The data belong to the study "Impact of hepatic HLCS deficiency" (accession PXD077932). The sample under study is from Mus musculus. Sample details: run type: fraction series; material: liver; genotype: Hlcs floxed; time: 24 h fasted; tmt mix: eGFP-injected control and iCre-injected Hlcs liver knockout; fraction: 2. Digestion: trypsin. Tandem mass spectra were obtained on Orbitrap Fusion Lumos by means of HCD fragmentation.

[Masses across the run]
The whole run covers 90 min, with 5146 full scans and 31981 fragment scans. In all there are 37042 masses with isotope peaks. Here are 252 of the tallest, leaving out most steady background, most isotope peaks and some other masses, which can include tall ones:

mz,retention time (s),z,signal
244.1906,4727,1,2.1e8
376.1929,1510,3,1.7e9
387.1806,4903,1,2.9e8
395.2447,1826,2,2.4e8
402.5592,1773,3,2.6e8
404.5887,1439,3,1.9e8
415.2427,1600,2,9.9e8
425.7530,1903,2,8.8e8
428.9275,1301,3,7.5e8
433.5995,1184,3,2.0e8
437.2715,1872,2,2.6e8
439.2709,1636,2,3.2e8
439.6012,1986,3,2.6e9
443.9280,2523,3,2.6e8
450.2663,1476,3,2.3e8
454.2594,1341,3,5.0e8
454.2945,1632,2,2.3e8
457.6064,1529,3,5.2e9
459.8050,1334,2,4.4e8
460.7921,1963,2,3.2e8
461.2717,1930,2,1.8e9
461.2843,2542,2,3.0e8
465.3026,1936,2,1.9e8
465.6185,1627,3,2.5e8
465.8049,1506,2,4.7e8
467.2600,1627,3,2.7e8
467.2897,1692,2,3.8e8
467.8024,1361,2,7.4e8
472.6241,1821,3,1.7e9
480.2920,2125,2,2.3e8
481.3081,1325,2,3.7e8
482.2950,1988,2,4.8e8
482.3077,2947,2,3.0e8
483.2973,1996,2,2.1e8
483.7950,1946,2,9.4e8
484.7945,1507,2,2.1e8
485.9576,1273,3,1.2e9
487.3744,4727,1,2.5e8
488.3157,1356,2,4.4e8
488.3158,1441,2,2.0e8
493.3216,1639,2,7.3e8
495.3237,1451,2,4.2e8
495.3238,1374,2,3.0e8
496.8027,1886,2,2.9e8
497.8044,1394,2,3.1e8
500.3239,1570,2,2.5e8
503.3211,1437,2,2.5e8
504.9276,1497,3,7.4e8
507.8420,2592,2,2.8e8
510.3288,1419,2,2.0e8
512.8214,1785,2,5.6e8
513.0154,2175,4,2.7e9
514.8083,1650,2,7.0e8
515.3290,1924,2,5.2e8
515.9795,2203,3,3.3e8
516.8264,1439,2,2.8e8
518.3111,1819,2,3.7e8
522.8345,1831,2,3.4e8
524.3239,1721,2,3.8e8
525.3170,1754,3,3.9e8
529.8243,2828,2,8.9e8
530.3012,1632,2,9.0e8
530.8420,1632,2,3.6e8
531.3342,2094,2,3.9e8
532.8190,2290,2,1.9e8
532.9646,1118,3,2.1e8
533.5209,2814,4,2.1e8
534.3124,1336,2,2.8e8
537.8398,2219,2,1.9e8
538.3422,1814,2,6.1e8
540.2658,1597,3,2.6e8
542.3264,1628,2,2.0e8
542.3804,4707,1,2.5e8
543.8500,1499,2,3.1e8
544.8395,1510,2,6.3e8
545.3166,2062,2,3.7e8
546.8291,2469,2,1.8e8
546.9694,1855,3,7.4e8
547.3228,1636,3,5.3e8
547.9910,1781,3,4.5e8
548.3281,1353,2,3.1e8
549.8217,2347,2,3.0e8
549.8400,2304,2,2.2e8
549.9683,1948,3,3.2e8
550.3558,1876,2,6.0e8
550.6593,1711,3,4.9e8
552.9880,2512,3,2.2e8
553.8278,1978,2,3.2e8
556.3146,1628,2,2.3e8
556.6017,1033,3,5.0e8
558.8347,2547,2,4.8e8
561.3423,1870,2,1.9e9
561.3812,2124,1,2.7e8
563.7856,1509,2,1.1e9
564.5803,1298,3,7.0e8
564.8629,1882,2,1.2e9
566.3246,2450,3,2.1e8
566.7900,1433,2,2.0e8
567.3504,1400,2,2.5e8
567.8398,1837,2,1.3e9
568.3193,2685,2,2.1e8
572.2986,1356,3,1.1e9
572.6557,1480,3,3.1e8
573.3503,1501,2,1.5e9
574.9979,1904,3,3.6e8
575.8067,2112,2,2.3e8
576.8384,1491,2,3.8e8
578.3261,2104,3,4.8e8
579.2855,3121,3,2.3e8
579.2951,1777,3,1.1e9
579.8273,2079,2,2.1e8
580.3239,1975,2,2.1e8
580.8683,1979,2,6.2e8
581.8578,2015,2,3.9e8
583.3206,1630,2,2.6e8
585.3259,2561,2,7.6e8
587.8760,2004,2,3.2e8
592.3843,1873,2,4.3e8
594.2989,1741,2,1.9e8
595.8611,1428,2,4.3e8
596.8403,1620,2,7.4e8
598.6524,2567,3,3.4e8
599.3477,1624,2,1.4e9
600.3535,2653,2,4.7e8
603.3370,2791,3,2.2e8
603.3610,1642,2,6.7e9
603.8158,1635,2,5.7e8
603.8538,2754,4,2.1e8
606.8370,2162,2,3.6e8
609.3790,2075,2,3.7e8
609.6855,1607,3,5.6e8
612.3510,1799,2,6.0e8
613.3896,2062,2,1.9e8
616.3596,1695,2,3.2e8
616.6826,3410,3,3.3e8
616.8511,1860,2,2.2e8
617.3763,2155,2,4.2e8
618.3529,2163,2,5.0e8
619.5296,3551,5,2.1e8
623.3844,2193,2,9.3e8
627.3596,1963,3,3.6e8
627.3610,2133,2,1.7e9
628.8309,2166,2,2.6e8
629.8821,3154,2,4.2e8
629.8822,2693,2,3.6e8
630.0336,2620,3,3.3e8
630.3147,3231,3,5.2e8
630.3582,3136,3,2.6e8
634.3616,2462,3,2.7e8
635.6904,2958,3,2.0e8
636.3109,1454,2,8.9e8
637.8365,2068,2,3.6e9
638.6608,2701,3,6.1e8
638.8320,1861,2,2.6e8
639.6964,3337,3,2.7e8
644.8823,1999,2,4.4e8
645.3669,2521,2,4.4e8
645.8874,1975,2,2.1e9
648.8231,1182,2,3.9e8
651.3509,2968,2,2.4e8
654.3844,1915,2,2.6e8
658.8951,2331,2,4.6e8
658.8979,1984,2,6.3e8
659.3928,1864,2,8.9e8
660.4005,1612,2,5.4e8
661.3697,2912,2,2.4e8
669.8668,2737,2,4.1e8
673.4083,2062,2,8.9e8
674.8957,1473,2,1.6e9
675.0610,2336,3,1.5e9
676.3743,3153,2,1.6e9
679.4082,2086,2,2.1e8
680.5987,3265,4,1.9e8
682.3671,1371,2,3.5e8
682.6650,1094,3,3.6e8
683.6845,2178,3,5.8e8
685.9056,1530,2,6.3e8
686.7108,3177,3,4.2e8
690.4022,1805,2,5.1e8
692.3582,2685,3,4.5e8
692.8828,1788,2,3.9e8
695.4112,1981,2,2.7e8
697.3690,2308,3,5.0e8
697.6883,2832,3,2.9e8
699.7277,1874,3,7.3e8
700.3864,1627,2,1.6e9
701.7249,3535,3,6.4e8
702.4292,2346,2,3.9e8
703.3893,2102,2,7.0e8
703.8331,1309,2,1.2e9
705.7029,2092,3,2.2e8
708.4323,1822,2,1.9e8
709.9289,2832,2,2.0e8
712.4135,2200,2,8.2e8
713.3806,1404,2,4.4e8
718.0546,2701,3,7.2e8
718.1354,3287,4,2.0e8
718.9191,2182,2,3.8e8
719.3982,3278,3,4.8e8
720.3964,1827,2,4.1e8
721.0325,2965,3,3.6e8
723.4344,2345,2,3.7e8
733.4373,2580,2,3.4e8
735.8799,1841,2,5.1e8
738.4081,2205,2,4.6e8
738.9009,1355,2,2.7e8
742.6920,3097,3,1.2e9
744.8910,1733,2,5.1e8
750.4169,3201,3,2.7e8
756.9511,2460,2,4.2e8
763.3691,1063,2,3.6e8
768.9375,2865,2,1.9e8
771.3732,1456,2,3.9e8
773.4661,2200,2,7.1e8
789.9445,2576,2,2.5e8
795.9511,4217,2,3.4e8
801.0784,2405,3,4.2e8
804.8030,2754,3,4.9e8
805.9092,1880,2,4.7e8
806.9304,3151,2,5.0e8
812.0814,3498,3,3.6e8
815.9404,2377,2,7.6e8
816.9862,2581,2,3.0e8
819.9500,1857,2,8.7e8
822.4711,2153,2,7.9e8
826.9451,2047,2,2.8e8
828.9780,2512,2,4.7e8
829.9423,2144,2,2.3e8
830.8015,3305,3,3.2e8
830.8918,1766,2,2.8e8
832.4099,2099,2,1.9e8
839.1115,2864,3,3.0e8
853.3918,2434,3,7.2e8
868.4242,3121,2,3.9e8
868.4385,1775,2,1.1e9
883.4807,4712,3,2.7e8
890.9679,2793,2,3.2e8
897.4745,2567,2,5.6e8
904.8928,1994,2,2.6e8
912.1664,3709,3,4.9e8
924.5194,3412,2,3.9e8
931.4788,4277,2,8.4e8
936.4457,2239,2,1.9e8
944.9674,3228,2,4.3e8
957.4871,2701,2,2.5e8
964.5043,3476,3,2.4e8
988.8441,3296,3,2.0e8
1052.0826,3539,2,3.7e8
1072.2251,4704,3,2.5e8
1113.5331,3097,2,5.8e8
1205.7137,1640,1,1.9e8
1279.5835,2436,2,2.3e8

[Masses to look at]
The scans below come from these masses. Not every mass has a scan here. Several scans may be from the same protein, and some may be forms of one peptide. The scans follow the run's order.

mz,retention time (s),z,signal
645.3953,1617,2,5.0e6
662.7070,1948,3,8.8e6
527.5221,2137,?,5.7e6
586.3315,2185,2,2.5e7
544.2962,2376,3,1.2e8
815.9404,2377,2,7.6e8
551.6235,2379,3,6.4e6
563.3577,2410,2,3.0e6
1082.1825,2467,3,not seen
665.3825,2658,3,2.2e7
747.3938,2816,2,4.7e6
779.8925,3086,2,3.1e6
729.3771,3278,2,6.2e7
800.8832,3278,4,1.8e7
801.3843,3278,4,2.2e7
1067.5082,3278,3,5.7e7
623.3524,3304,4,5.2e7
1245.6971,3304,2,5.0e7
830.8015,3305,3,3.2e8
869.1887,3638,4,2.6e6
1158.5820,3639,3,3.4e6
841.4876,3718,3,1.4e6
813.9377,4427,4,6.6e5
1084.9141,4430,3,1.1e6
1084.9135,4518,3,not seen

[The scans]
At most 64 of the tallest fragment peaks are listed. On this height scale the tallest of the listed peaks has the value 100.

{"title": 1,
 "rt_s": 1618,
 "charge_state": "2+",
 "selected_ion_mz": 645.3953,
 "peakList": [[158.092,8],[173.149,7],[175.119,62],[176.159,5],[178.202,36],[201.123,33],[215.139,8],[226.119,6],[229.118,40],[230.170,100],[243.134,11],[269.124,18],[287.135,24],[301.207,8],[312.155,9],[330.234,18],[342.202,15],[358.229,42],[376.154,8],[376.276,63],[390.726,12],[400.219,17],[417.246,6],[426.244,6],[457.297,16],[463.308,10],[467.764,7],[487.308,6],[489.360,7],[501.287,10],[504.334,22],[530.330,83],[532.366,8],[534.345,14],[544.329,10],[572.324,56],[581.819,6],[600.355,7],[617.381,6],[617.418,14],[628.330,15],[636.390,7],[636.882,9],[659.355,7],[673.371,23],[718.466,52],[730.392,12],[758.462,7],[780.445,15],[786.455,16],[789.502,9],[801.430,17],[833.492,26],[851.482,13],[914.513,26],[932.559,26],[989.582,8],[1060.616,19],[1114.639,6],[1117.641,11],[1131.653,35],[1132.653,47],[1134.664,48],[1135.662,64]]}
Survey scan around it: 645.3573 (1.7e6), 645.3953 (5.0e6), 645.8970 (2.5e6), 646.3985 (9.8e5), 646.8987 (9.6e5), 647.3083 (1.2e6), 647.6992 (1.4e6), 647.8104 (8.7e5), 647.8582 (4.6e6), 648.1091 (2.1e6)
Likeliest peptide: [TMT6plex]-QVDTLQK[TMT6plex], probability 0.99
Assignments:
cleaved tag 230.17
a1 330.23
b1 358.23
y1 376.28
y5 2+ 417.25
b2 457.30
y2-NH3 487.31
y2 504.33
a3 544.33
b3 572.32
y3 617.42
prec-H2O 2+ 636.39
prec-NH3 2+ 636.88
b4 673.37
y4 718.47
a5 758.46
b5 786.46
y5 833.49
b6 914.51
y6 932.56

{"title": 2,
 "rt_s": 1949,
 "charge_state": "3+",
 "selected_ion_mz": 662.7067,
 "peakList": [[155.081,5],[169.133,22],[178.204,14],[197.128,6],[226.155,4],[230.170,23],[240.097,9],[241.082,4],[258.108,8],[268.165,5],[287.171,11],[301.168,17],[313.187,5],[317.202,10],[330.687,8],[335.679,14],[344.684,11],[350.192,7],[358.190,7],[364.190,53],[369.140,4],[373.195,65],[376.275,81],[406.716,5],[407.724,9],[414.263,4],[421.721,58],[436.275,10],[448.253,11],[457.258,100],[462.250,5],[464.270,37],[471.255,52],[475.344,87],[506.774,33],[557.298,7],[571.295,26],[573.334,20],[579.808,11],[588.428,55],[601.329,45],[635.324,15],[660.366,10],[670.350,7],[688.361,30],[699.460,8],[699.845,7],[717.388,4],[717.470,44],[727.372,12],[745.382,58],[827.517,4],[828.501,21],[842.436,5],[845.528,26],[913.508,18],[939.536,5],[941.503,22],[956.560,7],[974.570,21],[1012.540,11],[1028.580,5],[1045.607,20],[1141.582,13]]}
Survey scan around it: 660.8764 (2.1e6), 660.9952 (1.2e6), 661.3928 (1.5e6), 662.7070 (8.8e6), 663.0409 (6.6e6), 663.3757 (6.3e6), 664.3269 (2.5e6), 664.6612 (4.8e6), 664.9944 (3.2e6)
Likeliest peptide: [TMT6plex]-SFHSGPVAEQEIVK[TMT6plex], probability 0.99
Assignments:
internal GP 155.08
internal PV-CO 169.13
internal PV 197.13
cleaved tag 230.17
internal EQ-H2O 240.10
internal EQ 258.11
internal PVA 268.17
b3 2+ 301.17
b1 317.20
b4-H2O 2+ 335.68
b4 2+ 344.68
b5-H2O 2+ 364.19
b5 2+ 373.20
y1 376.28
y5-H2O 2+ 414.26
b6 2+ 421.72
a2 436.28
b7-H2O 2+ 462.25
b2 464.27
b7 2+ 471.26
y2 475.34
b8 2+ 506.77
b9 2+ 571.30
a3 573.33
y3 588.43
b3 601.33
b10 2+ 635.32
a4 660.37
b4-H2O 670.35
b4 688.36
y4-H2O 699.46
b11 2+ 699.85
a5 717.39
y4 717.47
b5-H2O 727.37
b5 745.38
y5-H2O 827.52
y5-NH3 828.50
b6 842.44
y5 845.53
a7 913.51
b7 941.50
y6-H2O 956.56
y6 974.57
b8 1012.54
y7-NH3 1028.58
y7 1045.61
b9 1141.58

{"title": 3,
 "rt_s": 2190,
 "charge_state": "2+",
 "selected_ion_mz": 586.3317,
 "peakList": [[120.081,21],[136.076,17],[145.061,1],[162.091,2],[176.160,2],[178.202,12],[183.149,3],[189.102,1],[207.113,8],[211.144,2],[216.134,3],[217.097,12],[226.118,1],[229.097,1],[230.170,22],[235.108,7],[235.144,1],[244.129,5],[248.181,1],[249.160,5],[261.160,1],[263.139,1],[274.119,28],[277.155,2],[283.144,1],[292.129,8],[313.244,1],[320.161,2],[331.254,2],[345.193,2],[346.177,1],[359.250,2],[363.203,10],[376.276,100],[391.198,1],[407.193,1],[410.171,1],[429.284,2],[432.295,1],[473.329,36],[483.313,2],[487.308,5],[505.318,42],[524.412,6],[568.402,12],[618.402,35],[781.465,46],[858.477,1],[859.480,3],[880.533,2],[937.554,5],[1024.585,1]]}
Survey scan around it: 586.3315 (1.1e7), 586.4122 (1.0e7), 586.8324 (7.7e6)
Likeliest peptide: FSGVYLEK[TMT6plex], probability 0.99
Assignments:
imm. F 120.08
imm. Y 136.08
internal SG 145.06
a2 207.11
b2-H2O 217.10
internal SGV-H2O 226.12
cleaved tag 230.17
b2 235.11
internal VY-CO 235.14
internal SGV 244.13
internal YL-CO 249.16
internal VY 263.14
b3-H2O 274.12
internal YL 277.16
b3 292.13
internal GVY 320.16
y1-NH3 359.25
a4 363.20
y1 376.28
b4 391.20
internal SGVY 407.19
y2-H2O 487.31
y2 505.32
y3 618.40
y4 781.47
y5 880.53
y6 937.55
y7 1024.59

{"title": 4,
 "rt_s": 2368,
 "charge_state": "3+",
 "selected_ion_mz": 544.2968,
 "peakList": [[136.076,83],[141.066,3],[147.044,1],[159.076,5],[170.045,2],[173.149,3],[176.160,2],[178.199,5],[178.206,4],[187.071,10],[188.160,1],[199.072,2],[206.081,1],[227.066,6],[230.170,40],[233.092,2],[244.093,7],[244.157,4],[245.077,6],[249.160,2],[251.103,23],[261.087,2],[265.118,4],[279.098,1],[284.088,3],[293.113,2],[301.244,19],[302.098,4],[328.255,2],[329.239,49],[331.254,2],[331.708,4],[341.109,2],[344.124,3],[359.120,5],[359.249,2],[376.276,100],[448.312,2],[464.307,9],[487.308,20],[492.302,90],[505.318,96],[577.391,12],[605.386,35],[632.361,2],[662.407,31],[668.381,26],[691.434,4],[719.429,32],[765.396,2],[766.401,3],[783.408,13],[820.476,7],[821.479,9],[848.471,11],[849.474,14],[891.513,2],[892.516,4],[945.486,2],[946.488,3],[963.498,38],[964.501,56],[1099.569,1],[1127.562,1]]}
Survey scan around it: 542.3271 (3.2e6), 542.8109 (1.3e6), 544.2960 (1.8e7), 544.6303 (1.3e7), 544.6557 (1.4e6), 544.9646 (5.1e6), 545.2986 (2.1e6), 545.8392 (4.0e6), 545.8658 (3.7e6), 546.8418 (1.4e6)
Likeliest peptide: [TMT6plex]-VYIGGEDYEK[TMT6plex], probability 0.99
Assignments:
imm. Y 136.08
internal GE-CO 159.08
internal GE 187.07
internal ED-H2O 227.07
cleaved tag 230.17
internal GGE 244.09
y2-H2O 2+ 244.16
internal ED 245.08
internal DY-CO 251.10
internal YE-CO 265.12
internal DY 279.10
internal GED-H2O 284.09
internal YE 293.11
a1 301.24
internal GED 302.10
b1 329.24
internal GGED 359.12
y1-NH3 359.25
y1 376.28
a2 464.31
y2-H2O 487.31
b2 492.30
y2 505.32
a3 577.39
b3 605.39
b4 662.41
y3 668.38
a5 691.43
b5 719.43
y4-H2O 765.40
y4 783.41
a6 820.48
b6 848.47
b7-H2O 945.49
b7 963.50

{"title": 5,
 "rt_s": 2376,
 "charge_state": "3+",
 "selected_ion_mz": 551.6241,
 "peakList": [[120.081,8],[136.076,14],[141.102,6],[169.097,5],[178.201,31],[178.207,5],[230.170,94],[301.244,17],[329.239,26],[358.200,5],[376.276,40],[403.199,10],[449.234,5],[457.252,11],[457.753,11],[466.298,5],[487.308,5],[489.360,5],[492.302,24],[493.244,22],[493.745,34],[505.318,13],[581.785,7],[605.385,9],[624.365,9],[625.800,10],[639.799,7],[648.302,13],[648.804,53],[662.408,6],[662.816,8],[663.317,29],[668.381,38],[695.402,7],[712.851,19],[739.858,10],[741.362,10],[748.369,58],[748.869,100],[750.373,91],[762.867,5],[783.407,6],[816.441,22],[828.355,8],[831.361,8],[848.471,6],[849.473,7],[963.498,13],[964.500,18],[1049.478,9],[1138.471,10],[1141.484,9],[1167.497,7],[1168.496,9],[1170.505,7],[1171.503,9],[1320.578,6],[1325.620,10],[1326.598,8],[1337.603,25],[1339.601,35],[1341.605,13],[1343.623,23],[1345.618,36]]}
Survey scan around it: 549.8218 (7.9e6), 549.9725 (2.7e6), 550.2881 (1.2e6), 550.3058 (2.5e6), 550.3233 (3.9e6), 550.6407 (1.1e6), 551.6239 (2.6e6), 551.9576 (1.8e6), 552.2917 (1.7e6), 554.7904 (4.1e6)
Compared with scan 4, this peptide measures about 21.98 Da heavier. Shared peaks include scan 4's b1, b2, b3, b4, b6, y1, y2 and y3.
Likeliest peptide: [TMT6plex]-VYIGGEDYEK[TMT6plex] plus a sodium ion in place of a proton (+21.982 Da), site not determined, probability 0.90
Assignments:
imm. Y 136.08
cleaved tag 230.17
a1 301.24
b1 329.24
y1 376.28
y4 2+ 403.20
y2-H2O 487.31
b2 492.30
y2 505.32
b3 605.39
b4 662.41
y9 2+ 662.82
y3 668.38
b6 848.47
b6 M+1 849.47

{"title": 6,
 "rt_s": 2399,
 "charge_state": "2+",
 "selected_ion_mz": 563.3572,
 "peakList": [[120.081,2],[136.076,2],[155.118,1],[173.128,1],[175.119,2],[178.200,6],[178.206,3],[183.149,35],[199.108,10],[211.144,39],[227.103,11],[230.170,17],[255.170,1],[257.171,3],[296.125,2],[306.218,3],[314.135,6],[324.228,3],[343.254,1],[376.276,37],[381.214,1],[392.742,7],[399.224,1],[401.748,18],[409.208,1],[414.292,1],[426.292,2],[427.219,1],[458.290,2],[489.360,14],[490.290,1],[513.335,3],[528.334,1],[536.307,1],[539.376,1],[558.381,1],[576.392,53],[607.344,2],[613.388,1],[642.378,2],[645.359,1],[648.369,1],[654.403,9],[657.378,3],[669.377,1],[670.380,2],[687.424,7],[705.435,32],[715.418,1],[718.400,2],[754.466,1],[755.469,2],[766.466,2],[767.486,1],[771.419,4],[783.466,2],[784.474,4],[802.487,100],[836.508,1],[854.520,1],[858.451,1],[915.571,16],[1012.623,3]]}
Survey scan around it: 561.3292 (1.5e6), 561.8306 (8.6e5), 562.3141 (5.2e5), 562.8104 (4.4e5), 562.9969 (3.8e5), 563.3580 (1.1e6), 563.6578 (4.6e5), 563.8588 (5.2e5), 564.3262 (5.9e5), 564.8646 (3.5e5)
Likeliest peptide: LPLPESLK[TMT6plex], probability 0.99
Assignments:
a2 183.15
internal PE-CO 199.11
b2 211.14
internal PE 227.10
cleaved tag 230.17
internal PES-H2O 296.13
b3-H2O 306.22
internal PES 314.14
b3 324.23
y1 376.28
y5-H2O 2+ 392.74
y5 2+ 401.75
internal LPES 427.22
y6 2+ 458.29
y2 489.36
y3-H2O 558.38
y3 576.39
y4-H2O 687.42
y4 705.44
y5-H2O 784.47
y5 802.49
y6 915.57
y7 1012.62

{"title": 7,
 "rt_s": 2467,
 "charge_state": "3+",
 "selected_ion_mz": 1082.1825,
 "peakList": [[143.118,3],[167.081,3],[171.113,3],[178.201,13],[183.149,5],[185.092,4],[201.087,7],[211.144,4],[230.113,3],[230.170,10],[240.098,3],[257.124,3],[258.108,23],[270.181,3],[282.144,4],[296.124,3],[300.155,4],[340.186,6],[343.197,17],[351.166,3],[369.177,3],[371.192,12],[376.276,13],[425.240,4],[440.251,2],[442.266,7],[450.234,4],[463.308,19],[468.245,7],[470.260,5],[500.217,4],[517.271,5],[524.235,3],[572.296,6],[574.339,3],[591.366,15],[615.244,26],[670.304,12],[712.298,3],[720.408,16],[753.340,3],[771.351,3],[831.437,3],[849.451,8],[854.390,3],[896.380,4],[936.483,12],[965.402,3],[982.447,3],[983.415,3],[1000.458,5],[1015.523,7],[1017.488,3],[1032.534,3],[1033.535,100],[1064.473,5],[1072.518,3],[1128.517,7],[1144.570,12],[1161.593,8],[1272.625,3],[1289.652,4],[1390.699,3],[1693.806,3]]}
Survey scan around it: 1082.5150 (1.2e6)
Likeliest peptide: AEGLVPLEC[Carbamidomethyl]DPPSSVSDTTQQPSEEQSK[TMT6plex], probability 0.99
Assignments:
internal GL-CO 143.12
internal PS-H2O 167.08
internal GL 171.11
internal PL-CO 183.15
internal PS 185.09
b2 201.09
internal PL 211.14
a3 230.11
cleaved tag 230.17
b3-H2O 240.10
internal QQ 257.12
b3 258.11
internal GLV 270.18
internal PPS 282.14
internal EGL 300.16
internal PLE 340.19
a4 343.20
internal PPSS 369.18
b4 371.19
y1 376.28
a5 442.27
y2 463.31
internal PPSSV 468.25
b5 470.26
internal PLEC[Carbamidomethyl] 500.22
y7 2+ 517.27
y8-H2O 2+ 572.30
y3-NH3 574.34
y3 591.37
internal PLEC[Carbamidomethyl]D 615.24
internal PLEC[Carbamidomethyl]DP 712.30
y4 720.41
y5-H2O 831.44
y5 849.45
y6 936.48
y7-H2O 1015.52
y7 1033.54
y18-NH3 2+ 1072.52
y8-NH3 1144.57
y8 1161.59
y9-NH3 1272.63
y9 1289.65
y10 1390.70
y13 1693.81

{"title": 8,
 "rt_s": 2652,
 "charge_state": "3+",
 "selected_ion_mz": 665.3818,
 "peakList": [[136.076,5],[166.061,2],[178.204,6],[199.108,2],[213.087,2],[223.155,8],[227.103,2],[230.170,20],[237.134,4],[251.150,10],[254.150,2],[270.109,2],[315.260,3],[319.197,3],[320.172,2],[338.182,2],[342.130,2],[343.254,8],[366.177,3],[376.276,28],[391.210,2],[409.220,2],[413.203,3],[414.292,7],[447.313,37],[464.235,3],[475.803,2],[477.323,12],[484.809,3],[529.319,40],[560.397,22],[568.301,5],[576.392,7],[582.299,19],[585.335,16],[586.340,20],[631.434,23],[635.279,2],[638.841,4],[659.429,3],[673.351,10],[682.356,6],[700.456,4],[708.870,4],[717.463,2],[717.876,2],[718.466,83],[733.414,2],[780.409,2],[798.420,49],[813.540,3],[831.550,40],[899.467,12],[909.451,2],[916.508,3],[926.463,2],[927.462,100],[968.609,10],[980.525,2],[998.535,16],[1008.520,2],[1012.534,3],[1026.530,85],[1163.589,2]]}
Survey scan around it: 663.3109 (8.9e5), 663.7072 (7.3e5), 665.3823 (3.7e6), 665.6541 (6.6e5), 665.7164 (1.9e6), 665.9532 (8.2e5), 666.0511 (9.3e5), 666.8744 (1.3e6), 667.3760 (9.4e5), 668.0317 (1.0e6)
Likeliest peptide: [TMT6plex]-LADGPDEVHLSAIAK[TMT6plex], probability 0.99
Assignments:
internal PD 213.09
internal HL-CO 223.16
cleaved tag 230.17
internal VH 237.13
internal HL 251.15
internal DGP 270.11
a1 315.26
internal HLS-H2O 320.17
internal HLS 338.18
internal PDE 342.13
b1 343.25
internal EVH 366.18
y1 376.28
internal HLSA 409.22
b2 414.29
y2 447.31
y7-H2O 2+ 475.80
y7 2+ 484.81
b3 529.32
y3 560.40
b9 2+ 582.30
b4 586.34
y4 631.43
b10 2+ 638.84
b11-H2O 2+ 673.35
b11 2+ 682.36
y5-H2O 700.46
b12-H2O 2+ 708.87
b12 2+ 717.88
y5 718.47
y12 2+ 733.41
b6-H2O 780.41
b6 798.42
y6-H2O 813.54
y6 831.55
a7 899.47
b7-H2O 909.45
b7 927.46
y7 968.61
a8 998.54
b8-H2O 1008.52
b8 1026.53
b9 1163.59

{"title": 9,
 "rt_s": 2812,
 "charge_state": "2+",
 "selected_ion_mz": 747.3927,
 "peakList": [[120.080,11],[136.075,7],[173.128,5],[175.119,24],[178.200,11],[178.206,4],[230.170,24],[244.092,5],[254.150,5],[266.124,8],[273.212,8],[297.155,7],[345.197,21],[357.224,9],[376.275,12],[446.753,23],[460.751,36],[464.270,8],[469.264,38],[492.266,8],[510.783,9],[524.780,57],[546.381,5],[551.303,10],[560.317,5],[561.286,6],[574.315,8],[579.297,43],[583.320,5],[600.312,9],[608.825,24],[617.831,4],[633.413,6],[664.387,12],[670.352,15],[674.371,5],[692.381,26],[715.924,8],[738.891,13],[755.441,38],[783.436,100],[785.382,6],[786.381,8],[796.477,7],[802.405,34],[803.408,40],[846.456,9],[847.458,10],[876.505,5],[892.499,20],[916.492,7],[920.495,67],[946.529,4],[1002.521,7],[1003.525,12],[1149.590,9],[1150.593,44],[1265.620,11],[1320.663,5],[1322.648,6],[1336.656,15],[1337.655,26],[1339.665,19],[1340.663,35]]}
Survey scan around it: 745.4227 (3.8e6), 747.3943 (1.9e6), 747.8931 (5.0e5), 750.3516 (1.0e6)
Likeliest peptide: [TMT6plex]-DFSIPGVSSAER, probability 0.99
Assignments:
imm. F 120.08
y1 175.12
cleaved tag 230.17
internal PGV 254.15
b1 345.20
a2 464.27
b2 492.27
a3 551.30
b3-H2O 561.29
b3 579.30
a4 664.39
b4-H2O 674.37
b4 692.38
y8-NH3 785.38
y8 802.41
b6 846.46
y10 1002.52
y11 1149.59

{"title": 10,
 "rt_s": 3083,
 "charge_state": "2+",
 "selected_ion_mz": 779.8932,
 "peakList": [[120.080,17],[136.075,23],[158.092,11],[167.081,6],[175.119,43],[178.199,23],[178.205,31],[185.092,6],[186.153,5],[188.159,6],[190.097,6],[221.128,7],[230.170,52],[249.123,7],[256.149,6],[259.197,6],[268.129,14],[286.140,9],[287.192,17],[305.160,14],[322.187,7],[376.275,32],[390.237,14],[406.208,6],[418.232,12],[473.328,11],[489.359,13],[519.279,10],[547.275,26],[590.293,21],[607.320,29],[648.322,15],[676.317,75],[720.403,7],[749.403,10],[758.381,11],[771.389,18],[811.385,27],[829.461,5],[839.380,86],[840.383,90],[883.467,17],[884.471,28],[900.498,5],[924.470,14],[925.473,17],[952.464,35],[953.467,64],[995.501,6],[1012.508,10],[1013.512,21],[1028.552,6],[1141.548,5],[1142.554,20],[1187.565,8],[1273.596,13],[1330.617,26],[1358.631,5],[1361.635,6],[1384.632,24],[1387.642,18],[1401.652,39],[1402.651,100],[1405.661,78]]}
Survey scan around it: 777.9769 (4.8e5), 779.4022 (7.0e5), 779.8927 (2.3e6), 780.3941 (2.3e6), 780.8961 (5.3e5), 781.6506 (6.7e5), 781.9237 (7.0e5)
Likeliest peptide: [TMT6plex]-GMEEYIPSTFR, probability 0.99
Assignments:
imm. F 120.08
imm. Y 136.08
y1-NH3 158.09
y1 175.12
cleaved tag 230.17
a1 259.20
internal PST-H2O 268.13
internal PST 286.14
b1 287.19
y2-NH3 305.16
y2 322.19
a2 390.24
y3-NH3 406.21
b2 418.23
a3 519.28
b3 547.28
y5-NH3 590.29
y5 607.32
a4 648.32
b4 676.32
y6 720.40
a5 811.39
b5 839.38
b5 M+1 840.38
y7 883.47
a6 924.47
b6 952.46
y8 1012.51
y9 1141.55

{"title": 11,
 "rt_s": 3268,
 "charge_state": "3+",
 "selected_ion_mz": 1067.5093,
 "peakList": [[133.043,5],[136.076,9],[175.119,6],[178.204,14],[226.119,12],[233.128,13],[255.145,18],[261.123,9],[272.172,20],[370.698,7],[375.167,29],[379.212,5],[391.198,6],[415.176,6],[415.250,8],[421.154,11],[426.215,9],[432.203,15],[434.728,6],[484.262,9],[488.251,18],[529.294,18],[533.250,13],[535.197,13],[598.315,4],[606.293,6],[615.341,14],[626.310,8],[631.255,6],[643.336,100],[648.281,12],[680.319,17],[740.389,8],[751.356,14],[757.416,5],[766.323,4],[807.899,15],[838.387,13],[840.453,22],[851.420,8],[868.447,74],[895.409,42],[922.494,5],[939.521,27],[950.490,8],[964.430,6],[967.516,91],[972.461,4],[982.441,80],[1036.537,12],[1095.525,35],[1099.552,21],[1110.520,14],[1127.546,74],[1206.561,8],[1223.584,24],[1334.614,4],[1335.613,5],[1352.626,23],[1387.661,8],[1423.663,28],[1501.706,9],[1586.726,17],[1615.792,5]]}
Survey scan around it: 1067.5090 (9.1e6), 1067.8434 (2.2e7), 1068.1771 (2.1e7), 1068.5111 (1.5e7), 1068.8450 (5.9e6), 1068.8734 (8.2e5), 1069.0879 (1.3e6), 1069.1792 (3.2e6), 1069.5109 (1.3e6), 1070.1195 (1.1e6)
Likeliest peptide: [TMT6plex]-GQNNPQVC[Carbamidomethyl]PYNLYAEQLSGSAFTC[Carbamidomethyl]PR, probability 0.99
Assignments:
imm. C(cam) 133.04
imm. Y 136.08
y1 175.12
internal PQ 226.12
internal PY-CO 233.13
y2-NH3 255.15
internal PY 261.12
y2 272.17
internal PYN 375.17
internal YNL 391.20
y3-NH3 415.18
b2 415.25
internal C[Carbamidomethyl]PY 421.15
y3 432.20
internal PYNL 488.25
b3 529.29
y4 533.25
internal C[Carbamidomethyl]PYN 535.20
a4 615.34
b4-NH3 626.31
b4 643.34
y5 680.32
b5 740.39
y6 751.36
y7 838.39
a6 840.45
b6-NH3 851.42
b6 868.45
y8 895.41
a7 939.52
b7-NH3 950.49
y9-H2O 964.43
b7 967.52
y9 982.44
y10 1095.53
a8 1099.55
b8-NH3 1110.52
b8 1127.55
y11-NH3 1206.56
y11 1223.58
y12-H2O 1334.61
y12-H2O M+1 1335.61
y12 1352.63
b10 1387.66
y13 1423.66
b11 1501.71
y14 1586.73

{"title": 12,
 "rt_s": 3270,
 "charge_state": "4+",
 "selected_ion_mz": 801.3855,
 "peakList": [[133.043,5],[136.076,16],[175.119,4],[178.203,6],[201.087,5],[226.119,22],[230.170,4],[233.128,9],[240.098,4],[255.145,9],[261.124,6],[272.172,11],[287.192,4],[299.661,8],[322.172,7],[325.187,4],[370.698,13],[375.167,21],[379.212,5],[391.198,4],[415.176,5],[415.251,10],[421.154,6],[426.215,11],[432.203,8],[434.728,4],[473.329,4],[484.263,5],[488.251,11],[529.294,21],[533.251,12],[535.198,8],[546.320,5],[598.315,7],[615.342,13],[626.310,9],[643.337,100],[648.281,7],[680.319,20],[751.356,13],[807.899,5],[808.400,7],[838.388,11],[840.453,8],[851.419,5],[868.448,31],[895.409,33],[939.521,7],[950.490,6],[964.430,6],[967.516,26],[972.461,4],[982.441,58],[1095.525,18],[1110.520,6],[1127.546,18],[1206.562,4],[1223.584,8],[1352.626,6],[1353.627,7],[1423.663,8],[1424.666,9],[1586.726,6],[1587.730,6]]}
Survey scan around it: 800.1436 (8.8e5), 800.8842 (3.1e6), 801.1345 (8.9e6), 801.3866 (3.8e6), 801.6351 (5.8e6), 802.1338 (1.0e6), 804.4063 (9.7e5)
Likeliest peptide: [TMT6plex]-GQNNPQVC[Carbamidomethyl]PYNLYAEQLSGSAFTC[Carbamidomethyl]PR at M+2, probability 0.99
Assignments:
imm. C(cam) 133.04
imm. Y 136.08
y1 175.12
internal AE 201.09
internal PQ 226.12
cleaved tag 230.17
internal PY-CO 233.13
y2-NH3 255.15
internal PY 261.12
y2 272.17
b1 287.19
internal PQV 325.19
internal PYN 375.17
internal YNL 391.20
y3-NH3 415.18
b2 415.25
internal C[Carbamidomethyl]PY 421.15
y3 432.20
internal PYNL 488.25
b3 529.29
y4 533.25
internal C[Carbamidomethyl]PYN 535.20
a4 615.34
b4-NH3 626.31
b4 643.34
y5 680.32
y6 751.36
y7 838.39
a6 840.45
b6-NH3 851.42
b6 868.45
y8 895.41
a7 939.52
b7-NH3 950.49
y9-H2O 964.43
b7 967.52
y9 982.44
y10 1095.53
b8-NH3 1110.52
b8 1127.55
y11-NH3 1206.56
y11 1223.58
y12 1352.63
y12 M+1 1353.63
y13 1423.66
y13 M+1 1424.67
y14 1586.73
y14 M+1 1587.73

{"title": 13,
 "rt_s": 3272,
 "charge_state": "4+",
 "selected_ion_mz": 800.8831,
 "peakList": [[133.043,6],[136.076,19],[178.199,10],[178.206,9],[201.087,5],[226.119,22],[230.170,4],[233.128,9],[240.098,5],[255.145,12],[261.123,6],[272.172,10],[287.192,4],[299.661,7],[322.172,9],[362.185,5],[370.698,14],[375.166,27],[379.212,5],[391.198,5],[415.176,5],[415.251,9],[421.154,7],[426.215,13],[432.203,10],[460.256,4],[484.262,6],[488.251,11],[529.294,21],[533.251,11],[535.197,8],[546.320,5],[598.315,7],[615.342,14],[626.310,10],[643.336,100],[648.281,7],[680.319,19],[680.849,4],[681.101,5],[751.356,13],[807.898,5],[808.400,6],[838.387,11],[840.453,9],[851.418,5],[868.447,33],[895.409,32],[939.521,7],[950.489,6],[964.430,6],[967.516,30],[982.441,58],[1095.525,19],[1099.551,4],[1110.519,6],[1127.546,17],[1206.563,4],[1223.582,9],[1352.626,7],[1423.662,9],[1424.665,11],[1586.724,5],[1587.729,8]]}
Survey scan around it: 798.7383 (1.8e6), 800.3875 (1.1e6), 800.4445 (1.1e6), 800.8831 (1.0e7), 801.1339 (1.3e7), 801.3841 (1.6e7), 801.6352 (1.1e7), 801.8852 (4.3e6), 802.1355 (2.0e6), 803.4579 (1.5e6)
The same neutral mass as scan 11, in a different charge state and at about the same time. Recurring here: scan 11's y7, y8, y9, y10, y11, y12, y13 and y14.
Likeliest peptide: [TMT6plex]-GQNNPQVC[Carbamidomethyl]PYNLYAEQLSGSAFTC[Carbamidomethyl]PR, probability 0.99
Assignments:
imm. C(cam) 133.04
imm. Y 136.08
internal AE 201.09
internal PQ 226.12
cleaved tag 230.17
internal PY-CO 233.13
y2-NH3 255.15
internal PY 261.12
y2 272.17
b1 287.19
internal PYN 375.17
internal YNL 391.20
y3-NH3 415.18
b2 415.25
internal C[Carbamidomethyl]PY 421.15
y3 432.20
internal PYNL 488.25
b3 529.29
y4 533.25
internal C[Carbamidomethyl]PYN 535.20
a4 615.34
b4-NH3 626.31
b4 643.34
y5 680.32
y6 751.36
y7 838.39
a6 840.45
b6-NH3 851.42
b6 868.45
y8 895.41
a7 939.52
b7-NH3 950.49
y9-H2O 964.43
b7 967.52
y9 982.44
y10 1095.53
a8 1099.55
b8-NH3 1110.52
b8 1127.55
y11-NH3 1206.56
y11 1223.58
y12 1352.63
y13 1423.66
y13 M+1 1424.67
y14 1586.72
y14 M+1 1587.73

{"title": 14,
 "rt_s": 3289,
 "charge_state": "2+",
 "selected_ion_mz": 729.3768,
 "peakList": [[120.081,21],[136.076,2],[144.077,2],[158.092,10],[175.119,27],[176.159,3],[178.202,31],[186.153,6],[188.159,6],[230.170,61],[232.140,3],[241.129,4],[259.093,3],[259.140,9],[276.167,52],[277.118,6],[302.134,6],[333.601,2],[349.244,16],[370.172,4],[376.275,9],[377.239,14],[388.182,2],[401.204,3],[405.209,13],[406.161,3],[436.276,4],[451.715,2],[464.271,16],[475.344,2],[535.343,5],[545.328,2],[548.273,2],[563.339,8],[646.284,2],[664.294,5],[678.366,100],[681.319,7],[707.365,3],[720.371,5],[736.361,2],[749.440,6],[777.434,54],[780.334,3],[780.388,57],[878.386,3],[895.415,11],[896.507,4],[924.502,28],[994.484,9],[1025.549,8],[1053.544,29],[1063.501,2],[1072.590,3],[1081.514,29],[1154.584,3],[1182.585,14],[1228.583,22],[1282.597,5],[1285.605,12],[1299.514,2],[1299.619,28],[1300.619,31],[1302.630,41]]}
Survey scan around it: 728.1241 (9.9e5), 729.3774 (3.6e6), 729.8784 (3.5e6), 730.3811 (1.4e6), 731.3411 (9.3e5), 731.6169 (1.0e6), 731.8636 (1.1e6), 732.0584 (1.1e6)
Likeliest peptide: [TMT6plex]-FSVDVFEETR, probability 0.99
Assignments:
imm. F 120.08
y1-NH3 158.09
y1 175.12
cleaved tag 230.17
internal EE 259.09
y2-NH3 259.14
y2 276.17
internal FE 277.12
internal SVD 302.13
a1 349.24
b1 377.24
y3-NH3 388.18
internal SVDV 401.20
y3 405.21
internal FEE 406.16
a2 436.28
b2 464.27
a3 535.34
b3-H2O 545.33
b3 563.34
y5-NH3 664.29
b4 678.37
y5 681.32
prec-H2O 2+ 720.37
a5 749.44
b5 777.43
y6 780.39
y7-NH3 878.39
y7 895.42
a6 896.51
b6 924.50
y8 994.48
a7 1025.55
b7 1053.54
y9-H2O 1063.50
y9 1081.51
b8 1182.59

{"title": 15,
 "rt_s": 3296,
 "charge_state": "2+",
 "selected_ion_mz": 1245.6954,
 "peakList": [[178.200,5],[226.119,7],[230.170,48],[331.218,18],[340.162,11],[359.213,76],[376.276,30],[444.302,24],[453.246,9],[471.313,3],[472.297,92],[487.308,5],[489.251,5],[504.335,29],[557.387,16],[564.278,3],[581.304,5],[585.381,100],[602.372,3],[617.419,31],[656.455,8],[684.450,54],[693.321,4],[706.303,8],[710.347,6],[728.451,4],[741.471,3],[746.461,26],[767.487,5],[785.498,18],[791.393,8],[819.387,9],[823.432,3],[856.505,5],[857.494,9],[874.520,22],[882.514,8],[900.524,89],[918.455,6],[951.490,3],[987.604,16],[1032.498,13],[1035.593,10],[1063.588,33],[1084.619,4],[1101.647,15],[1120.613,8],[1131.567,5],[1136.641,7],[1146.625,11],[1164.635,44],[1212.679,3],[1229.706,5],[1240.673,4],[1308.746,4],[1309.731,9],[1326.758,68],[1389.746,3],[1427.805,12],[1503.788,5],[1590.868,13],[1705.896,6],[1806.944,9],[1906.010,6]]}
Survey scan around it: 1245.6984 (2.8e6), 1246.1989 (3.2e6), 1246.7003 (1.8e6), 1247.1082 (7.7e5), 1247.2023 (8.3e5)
Likeliest peptide: [TMT6plex]-EIIVTDYTPQNLQELQK[TMT6plex], probability 0.99
Assignments:
internal PQ 226.12
cleaved tag 230.17
a1 331.22
internal PQN 340.16
b1 359.21
y1 376.28
a2 444.30
internal PQNL 453.25
b2 472.30
y2-NH3 487.31
y2 504.34
a3 557.39
internal PQNLQ 581.30
b3 585.38
y3 617.42
a4 656.46
b4 684.45
internal PQNLQE 710.35
y4-H2O 728.45
y4 746.46
b5-H2O 767.49
b5 785.50
y5-H2O 856.51
y5-NH3 857.49
y5 874.52
b6-H2O 882.51
b6 900.52
y6 987.60
a7 1035.59
b7 1063.59
y7-NH3 1084.62
y7 1101.65
a8 1136.64
b8-H2O 1146.63
b8 1164.64
y8-NH3 1212.68
y8 1229.71
y9-H2O 1308.75
y9-NH3 1309.73
y9 1326.76
b10 1389.75
y10 1427.81
b11 1503.79
y11 1590.87
y12 1705.90
y13 1806.94
y14 1906.01

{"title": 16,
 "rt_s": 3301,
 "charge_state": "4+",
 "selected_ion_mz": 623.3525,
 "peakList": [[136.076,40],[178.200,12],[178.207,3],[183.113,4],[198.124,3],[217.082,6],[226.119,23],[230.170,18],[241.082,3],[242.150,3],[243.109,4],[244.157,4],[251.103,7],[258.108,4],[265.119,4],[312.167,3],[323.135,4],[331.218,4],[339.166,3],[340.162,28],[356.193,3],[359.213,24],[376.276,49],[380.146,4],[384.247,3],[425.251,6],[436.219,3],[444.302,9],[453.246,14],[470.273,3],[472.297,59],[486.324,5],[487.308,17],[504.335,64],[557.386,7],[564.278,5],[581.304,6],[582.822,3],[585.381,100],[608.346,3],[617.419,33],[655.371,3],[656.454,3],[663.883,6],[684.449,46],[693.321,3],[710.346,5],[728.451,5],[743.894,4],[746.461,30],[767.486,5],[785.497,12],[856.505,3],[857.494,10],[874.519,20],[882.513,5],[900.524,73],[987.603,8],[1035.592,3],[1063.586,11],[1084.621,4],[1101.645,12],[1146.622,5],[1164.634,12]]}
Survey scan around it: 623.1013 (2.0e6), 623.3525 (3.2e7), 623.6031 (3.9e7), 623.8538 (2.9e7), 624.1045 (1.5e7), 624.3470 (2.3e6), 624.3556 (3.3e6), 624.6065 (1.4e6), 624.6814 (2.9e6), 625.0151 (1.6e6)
Same neutral mass as scan 15, in a different charge state and at about the same time. Shared peaks include scan 15's b8, y1, y2, y3, y4, y5, y6 and y7.
Likeliest peptide: [TMT6plex]-EIIVTDYTPQNLQELQK[TMT6plex], probability 0.99
Assignments:
imm. Y 136.08
internal PQ-CO 198.12
internal TD 217.08
internal PQ 226.12
cleaved tag 230.17
internal LQ 242.15
internal QN 243.11
y2-NH3 2+ 244.16
internal QE 258.11
internal YT 265.12
a1 331.22
internal PQN 340.16
internal QNL 356.19
b1 359.21
y1 376.28
internal TDY 380.15
a2 444.30
internal PQNL 453.25
b2 472.30
y2-H2O 486.32
y2-NH3 487.31
y2 504.34
a3 557.39
internal PQNLQ 581.30
b3 585.38
y3 617.42
y9-NH3 2+ 655.37
a4 656.45
y9 2+ 663.88
b4 684.45
internal PQNLQE 710.35
y4-H2O 728.45
y4 746.46
b5-H2O 767.49
b5 785.50
y5-H2O 856.51
y5-NH3 857.49
y5 874.52
b6-H2O 882.51
b6 900.52
y6 987.60
a7 1035.59
b7 1063.59
y7-NH3 1084.62
y7 1101.65
b8-H2O 1146.62
b8 1164.63

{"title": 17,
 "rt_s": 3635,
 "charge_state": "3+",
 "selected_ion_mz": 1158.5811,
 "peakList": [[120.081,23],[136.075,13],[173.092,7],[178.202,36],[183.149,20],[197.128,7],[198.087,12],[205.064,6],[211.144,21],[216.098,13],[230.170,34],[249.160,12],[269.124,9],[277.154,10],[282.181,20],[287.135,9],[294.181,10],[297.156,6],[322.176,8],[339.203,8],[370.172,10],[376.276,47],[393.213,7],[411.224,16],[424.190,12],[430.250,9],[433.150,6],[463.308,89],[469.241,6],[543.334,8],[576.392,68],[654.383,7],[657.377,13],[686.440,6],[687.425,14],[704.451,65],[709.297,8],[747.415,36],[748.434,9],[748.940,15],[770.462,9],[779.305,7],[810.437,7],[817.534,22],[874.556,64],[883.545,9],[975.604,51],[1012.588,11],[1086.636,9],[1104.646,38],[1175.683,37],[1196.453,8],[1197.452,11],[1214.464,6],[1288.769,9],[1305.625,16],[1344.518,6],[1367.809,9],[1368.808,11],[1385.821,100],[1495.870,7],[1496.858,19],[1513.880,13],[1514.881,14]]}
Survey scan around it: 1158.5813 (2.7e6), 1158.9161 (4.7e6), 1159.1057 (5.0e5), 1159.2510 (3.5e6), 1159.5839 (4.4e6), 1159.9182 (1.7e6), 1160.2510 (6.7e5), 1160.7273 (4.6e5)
Likeliest peptide: YLM[Oxidation]GNNSSEDSFLTANTVQPLAETGLQLSK[TMT6plex], probability 0.99
Assignments:
imm. F 120.08
imm. Y 136.08
internal TA 173.09
internal PL-CO 183.15
internal NT-H2O 198.09
internal M[Oxidation]G 205.06
internal PL 211.14
internal NT 216.10
cleaved tag 230.17
a2 249.16
internal TAN-H2O 269.12
b2 277.15
internal PLA 282.18
internal TAN 287.14
internal QPL 339.20
y1 376.28
internal PLAE 411.22
b3 424.19
internal M[Oxidation]GNN 433.15
y2 463.31
y3 576.39
y4-H2O 686.44
y4-NH3 687.43
y4 704.45
b6 709.30
y12-H2O 2+ 748.43
y12-H2O 2+ M+1 748.94
b7-NH3 779.31
y5 817.53
y6 874.56
y7 975.60
y8-H2O 1086.64
y8 1104.65
y9 1175.68
b11-H2O 1196.45
b11-H2O M+1 1197.45
b11 1214.46
y10 1288.77
y11-H2O 1367.81
y11-H2O M+1 1368.81
y11 1385.82
y12-H2O 1495.87
y12-NH3 1496.86
y12 1513.88
y12 M+1 1514.88

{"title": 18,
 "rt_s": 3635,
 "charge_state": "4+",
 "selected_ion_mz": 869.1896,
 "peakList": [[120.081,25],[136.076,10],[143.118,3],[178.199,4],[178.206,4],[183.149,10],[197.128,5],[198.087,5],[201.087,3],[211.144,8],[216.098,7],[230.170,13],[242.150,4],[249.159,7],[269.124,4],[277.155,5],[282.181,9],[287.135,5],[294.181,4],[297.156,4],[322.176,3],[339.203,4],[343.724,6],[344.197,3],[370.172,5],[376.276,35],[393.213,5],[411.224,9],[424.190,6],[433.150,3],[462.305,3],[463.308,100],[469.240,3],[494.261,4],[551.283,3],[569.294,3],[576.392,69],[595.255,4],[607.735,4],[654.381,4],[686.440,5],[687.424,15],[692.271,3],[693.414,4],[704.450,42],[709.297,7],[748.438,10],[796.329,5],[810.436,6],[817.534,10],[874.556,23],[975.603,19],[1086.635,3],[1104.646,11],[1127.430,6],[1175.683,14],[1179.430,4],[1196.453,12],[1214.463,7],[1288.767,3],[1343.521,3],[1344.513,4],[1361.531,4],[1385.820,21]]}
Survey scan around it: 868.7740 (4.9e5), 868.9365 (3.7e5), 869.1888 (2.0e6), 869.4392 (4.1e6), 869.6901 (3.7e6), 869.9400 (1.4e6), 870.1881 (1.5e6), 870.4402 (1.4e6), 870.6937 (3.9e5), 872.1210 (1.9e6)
Same neutral mass as scan 17, at another charge and at about the same time. The peaks in common include that scan's y4, y5, y6, y7, y8, y9, y10 and y11.
Likeliest peptide: YLM[Oxidation]GNNSSEDSFLTANTVQPLAETGLQLSK[TMT6plex], probability 0.99
Assignments:
imm. F 120.08
imm. Y 136.08
internal PL-CO 183.15
internal NT-H2O 198.09
internal AE 201.09
internal PL 211.14
internal NT 216.10
cleaved tag 230.17
internal LQ 242.15
a2 249.16
internal TAN-H2O 269.12
b2 277.16
internal PLA 282.18
internal TAN 287.14
internal QPL 339.20
y4-H2O 2+ 343.72
y1 376.28
internal PLAE 411.22
b3 424.19
internal M[Oxidation]GNN 433.15
y2 463.31
internal PLAETG 569.29
y3 576.39
b5 595.26
y4-H2O 686.44
y4-NH3 687.42
b6-NH3 692.27
y11 2+ 693.41
y4 704.45
b6 709.30
y12-H2O 2+ 748.44
b7 796.33
y5 817.53
y6 874.56
y7 975.60
y8-H2O 1086.64
y8 1104.65
b10 1127.43
y9 1175.68
b11-H2O 1196.45
b11 1214.46
y10 1288.77
b12-H2O 1343.52
b12-NH3 1344.51
b12 1361.53
y11 1385.82

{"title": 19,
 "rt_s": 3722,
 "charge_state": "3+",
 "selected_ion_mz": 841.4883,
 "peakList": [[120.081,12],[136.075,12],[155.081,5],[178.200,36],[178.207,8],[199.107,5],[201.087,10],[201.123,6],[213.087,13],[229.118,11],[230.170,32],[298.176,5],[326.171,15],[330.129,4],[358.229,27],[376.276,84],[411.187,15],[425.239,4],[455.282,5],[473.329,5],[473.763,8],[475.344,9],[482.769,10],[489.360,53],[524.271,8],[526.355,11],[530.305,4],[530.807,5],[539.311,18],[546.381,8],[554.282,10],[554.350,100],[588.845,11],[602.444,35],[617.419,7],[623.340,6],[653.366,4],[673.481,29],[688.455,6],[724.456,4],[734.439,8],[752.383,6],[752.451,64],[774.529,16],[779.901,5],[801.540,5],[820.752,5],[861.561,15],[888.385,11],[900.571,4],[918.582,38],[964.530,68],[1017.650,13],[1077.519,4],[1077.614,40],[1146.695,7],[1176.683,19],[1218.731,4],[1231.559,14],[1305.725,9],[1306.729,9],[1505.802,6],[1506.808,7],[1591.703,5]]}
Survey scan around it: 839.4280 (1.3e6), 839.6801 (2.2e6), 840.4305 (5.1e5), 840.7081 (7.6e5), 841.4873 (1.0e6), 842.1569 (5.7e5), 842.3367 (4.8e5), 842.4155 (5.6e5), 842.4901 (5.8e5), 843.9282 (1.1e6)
Likeliest peptide: [TMT6plex]-QPVPTPDLVEAEVGSTALLK[TMT6plex], probability 0.99
Assignments:
internal PT 199.11
internal EA 201.09
internal DL-CO 201.12
internal PD 213.09
internal DL 229.12
cleaved tag 230.17
internal VPT 298.18
internal PDL 326.17
internal EAE 330.13
b1 358.23
y1 376.28
internal PTPD 411.19
internal PDLV 425.24
b2 455.28
y2 489.36
internal PTPDL 524.27
a3 526.36
internal PDLVE 554.28
b3 554.35
y3 602.44
internal PTPDLV 623.34
y4 673.48
a5 724.46
b5-H2O 734.44
b5 752.45
y5 774.53
y6 861.56
y7-H2O 900.57
y7 918.58
b7 964.53
y8 1017.65
b8 1077.61
y9 1146.70
b9 1176.68
b10 1305.73
b10 M+1 1306.73
b12 1505.80
b12 M+1 1506.81

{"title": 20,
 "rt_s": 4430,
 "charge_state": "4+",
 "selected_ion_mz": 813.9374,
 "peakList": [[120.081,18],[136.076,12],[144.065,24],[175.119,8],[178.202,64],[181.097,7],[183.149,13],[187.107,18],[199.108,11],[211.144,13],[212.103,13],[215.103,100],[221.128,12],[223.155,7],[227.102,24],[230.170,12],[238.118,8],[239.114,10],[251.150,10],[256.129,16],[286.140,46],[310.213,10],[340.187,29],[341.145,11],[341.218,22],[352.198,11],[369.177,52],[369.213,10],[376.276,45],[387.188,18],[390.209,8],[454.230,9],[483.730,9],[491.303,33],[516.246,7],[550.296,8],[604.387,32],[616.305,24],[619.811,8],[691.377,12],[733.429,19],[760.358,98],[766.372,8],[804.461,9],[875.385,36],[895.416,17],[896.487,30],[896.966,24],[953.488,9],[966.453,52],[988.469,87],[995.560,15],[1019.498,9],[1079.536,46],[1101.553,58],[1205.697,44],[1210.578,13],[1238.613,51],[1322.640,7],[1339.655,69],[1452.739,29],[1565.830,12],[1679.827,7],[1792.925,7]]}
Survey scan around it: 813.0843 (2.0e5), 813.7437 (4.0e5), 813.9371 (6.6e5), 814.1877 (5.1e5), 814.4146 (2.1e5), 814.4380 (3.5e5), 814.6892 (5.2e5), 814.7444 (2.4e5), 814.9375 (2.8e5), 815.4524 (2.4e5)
Likeliest peptide: HLEGLSEEAIMELNLPTGIPIVYELDK[TMT6plex], probability 0.99
Assignments:
imm. Y 136.08
a2 223.16
cleaved tag 230.17
internal PTG-H2O 238.12
b2 251.15
internal PTG 256.13
internal PIV 310.21
internal LNL 341.22
a3 352.20
internal LPTG 369.21
y1 376.28
internal EGLS 387.19
b9 2+ 483.73
y2 491.30
b5 550.30
y3 604.39
y4 733.43
b7 766.37
b8 895.42
y5 896.49
b9 966.45
y6 995.56
b10 1079.54
y8 1205.70
b11 1210.58
b15 1679.83

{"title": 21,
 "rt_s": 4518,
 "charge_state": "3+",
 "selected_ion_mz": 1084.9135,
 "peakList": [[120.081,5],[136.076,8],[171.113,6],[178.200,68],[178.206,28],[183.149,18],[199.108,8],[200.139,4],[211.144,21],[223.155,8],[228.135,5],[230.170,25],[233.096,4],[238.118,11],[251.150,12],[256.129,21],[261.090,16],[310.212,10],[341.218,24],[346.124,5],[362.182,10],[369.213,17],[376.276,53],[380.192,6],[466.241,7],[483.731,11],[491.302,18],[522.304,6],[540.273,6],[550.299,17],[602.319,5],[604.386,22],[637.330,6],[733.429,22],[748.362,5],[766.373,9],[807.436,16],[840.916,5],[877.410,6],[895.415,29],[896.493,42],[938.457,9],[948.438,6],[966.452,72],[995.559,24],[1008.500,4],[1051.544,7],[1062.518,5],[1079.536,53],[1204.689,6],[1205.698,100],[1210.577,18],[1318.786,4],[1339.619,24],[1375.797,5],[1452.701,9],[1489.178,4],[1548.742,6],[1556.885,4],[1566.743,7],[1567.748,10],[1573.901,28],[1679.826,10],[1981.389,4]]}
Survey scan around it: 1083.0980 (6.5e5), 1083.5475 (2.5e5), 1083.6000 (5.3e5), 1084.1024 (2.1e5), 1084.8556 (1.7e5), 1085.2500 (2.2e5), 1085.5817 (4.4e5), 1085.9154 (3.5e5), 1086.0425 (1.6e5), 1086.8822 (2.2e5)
The same neutral mass as scan 20, in a different charge state. Recurring here: that scan's b15, y1, y2, y3, y4, y5, y6 and y8.
Likeliest peptide: HLEGLSEEAIMELNLPTGIPIVYELDK[TMT6plex], probability 0.99
Assignments:
imm. Y 136.08
internal GL 171.11
internal LP-CO 183.15
internal PT 199.11
internal LN-CO 200.14
internal LP 211.14
a2 223.16
internal LN 228.14
cleaved tag 230.17
internal ME-CO 233.10
internal PTG-H2O 238.12
b2 251.15
internal PTG 256.13
internal ME 261.09
internal PIV 310.21
internal LNL 341.22
internal SEE 346.12
b3-H2O 362.18
internal LPTG 369.21
y1 376.28
b3 380.19
b9 2+ 483.73
y2 491.30
a5 522.30
b10 2+ 540.27
b5 550.30
internal PIVYE 602.32
y3 604.39
b6 637.33
y4 733.43
b7-H2O 748.36
b7 766.37
b8-H2O 877.41
b8 895.42
y5 896.49
a9 938.46
b9-H2O 948.44
b9 966.45
y6 995.56
a10 1051.54
b10 1079.54
y8 1205.70
b11 1210.58
y9 1318.79
b12 1339.62
y10 1375.80
b13 1452.70
b14-H2O 1548.74
y12-NH3 1556.89
b14 1566.74
b14 M+1 1567.75
y12 1573.90
b15 1679.83

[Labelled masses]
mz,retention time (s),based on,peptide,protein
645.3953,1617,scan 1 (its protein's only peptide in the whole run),[TMT6plex]-QVDTLQK[TMT6plex],Cert1 (rests on one peptide)
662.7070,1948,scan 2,[TMT6plex]-SFHSGPVAEQEIVK[TMT6plex],Inmt
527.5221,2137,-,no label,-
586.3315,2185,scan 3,FSGVYLEK[TMT6plex],Inmt
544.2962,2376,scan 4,[TMT6plex]-VYIGGEDYEK[TMT6plex],Inmt
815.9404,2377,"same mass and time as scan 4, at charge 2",[TMT6plex]-VYIGGEDYEK[TMT6plex],Inmt
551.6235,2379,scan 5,"[TMT6plex]-VYIGGEDYEK[TMT6plex] plus a sodium ion in place of a proton (+21.982 Da), site not determined",Inmt
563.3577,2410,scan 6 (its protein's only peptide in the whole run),LPLPESLK[TMT6plex],Pcmtd1 (rests on one peptide)
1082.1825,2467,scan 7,AEGLVPLEC[Carbamidomethyl]DPPSSVSDTTQQPSEEQSK[TMT6plex],Zfand6
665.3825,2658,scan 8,[TMT6plex]-LADGPDEVHLSAIAK[TMT6plex],Acad11
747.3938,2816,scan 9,[TMT6plex]-DFSIPGVSSAER,Acad11
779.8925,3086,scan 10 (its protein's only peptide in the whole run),[TMT6plex]-GMEEYIPSTFR,Nat8f1 (rests on one peptide)
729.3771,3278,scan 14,[TMT6plex]-FSVDVFEETR,Hgd
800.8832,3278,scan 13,[TMT6plex]-GQNNPQVC[Carbamidomethyl]PYNLYAEQLSGSAFTC[Carbamidomethyl]PR,Hgd
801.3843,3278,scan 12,[TMT6plex]-GQNNPQVC[Carbamidomethyl]PYNLYAEQLSGSAFTC[Carbamidomethyl]PR at M+2,Hgd
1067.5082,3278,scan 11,[TMT6plex]-GQNNPQVC[Carbamidomethyl]PYNLYAEQLSGSAFTC[Carbamidomethyl]PR,Hgd
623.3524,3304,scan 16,[TMT6plex]-EIIVTDYTPQNLQELQK[TMT6plex],Inmt
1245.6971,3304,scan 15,[TMT6plex]-EIIVTDYTPQNLQELQK[TMT6plex],Inmt
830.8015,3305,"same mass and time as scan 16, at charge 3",[TMT6plex]-EIIVTDYTPQNLQELQK[TMT6plex],Inmt
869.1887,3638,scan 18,YLM[Oxidation]GNNSSEDSFLTANTVQPLAETGLQLSK[TMT6plex],Acad11
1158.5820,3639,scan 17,YLM[Oxidation]GNNSSEDSFLTANTVQPLAETGLQLSK[TMT6plex],Acad11
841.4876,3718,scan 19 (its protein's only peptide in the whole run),[TMT6plex]-QPVPTPDLVEAEVGSTALLK[TMT6plex],Mcam (rests on one peptide)
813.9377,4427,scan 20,HLEGLSEEAIMELNLPTGIPIVYELDK[TMT6plex],Pgam1
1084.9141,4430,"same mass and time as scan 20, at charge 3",HLEGLSEEAIMELNLPTGIPIVYELDK[TMT6plex],Pgam1
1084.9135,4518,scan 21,HLEGLSEEAIMELNLPTGIPIVYELDK[TMT6plex],Pgam1

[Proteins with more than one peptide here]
- Scans 2, 3, 4, 5, 15 and 16: 4 peptides of Indolethylamine N-methyltransferase (Inmt, P40936). These scans cover residues 5-14, 27-40, 81-97 and 212-219 of its 264 residues.
- Scans 8, 9, 17 and 18: 3 peptides of Acyl-CoA dehydrogenase family member 11 (Acad11, Q80XL6). These scans cover residues 129-140, 326-355 and 751-765 of its 779 residues.
- Scans 11, 12, 13 and 14: 2 peptides of Homogentisate 1,2-dioxygenase (Hgd, O09173). These scans cover residues 28-53 and 188-197 of its 445 residues.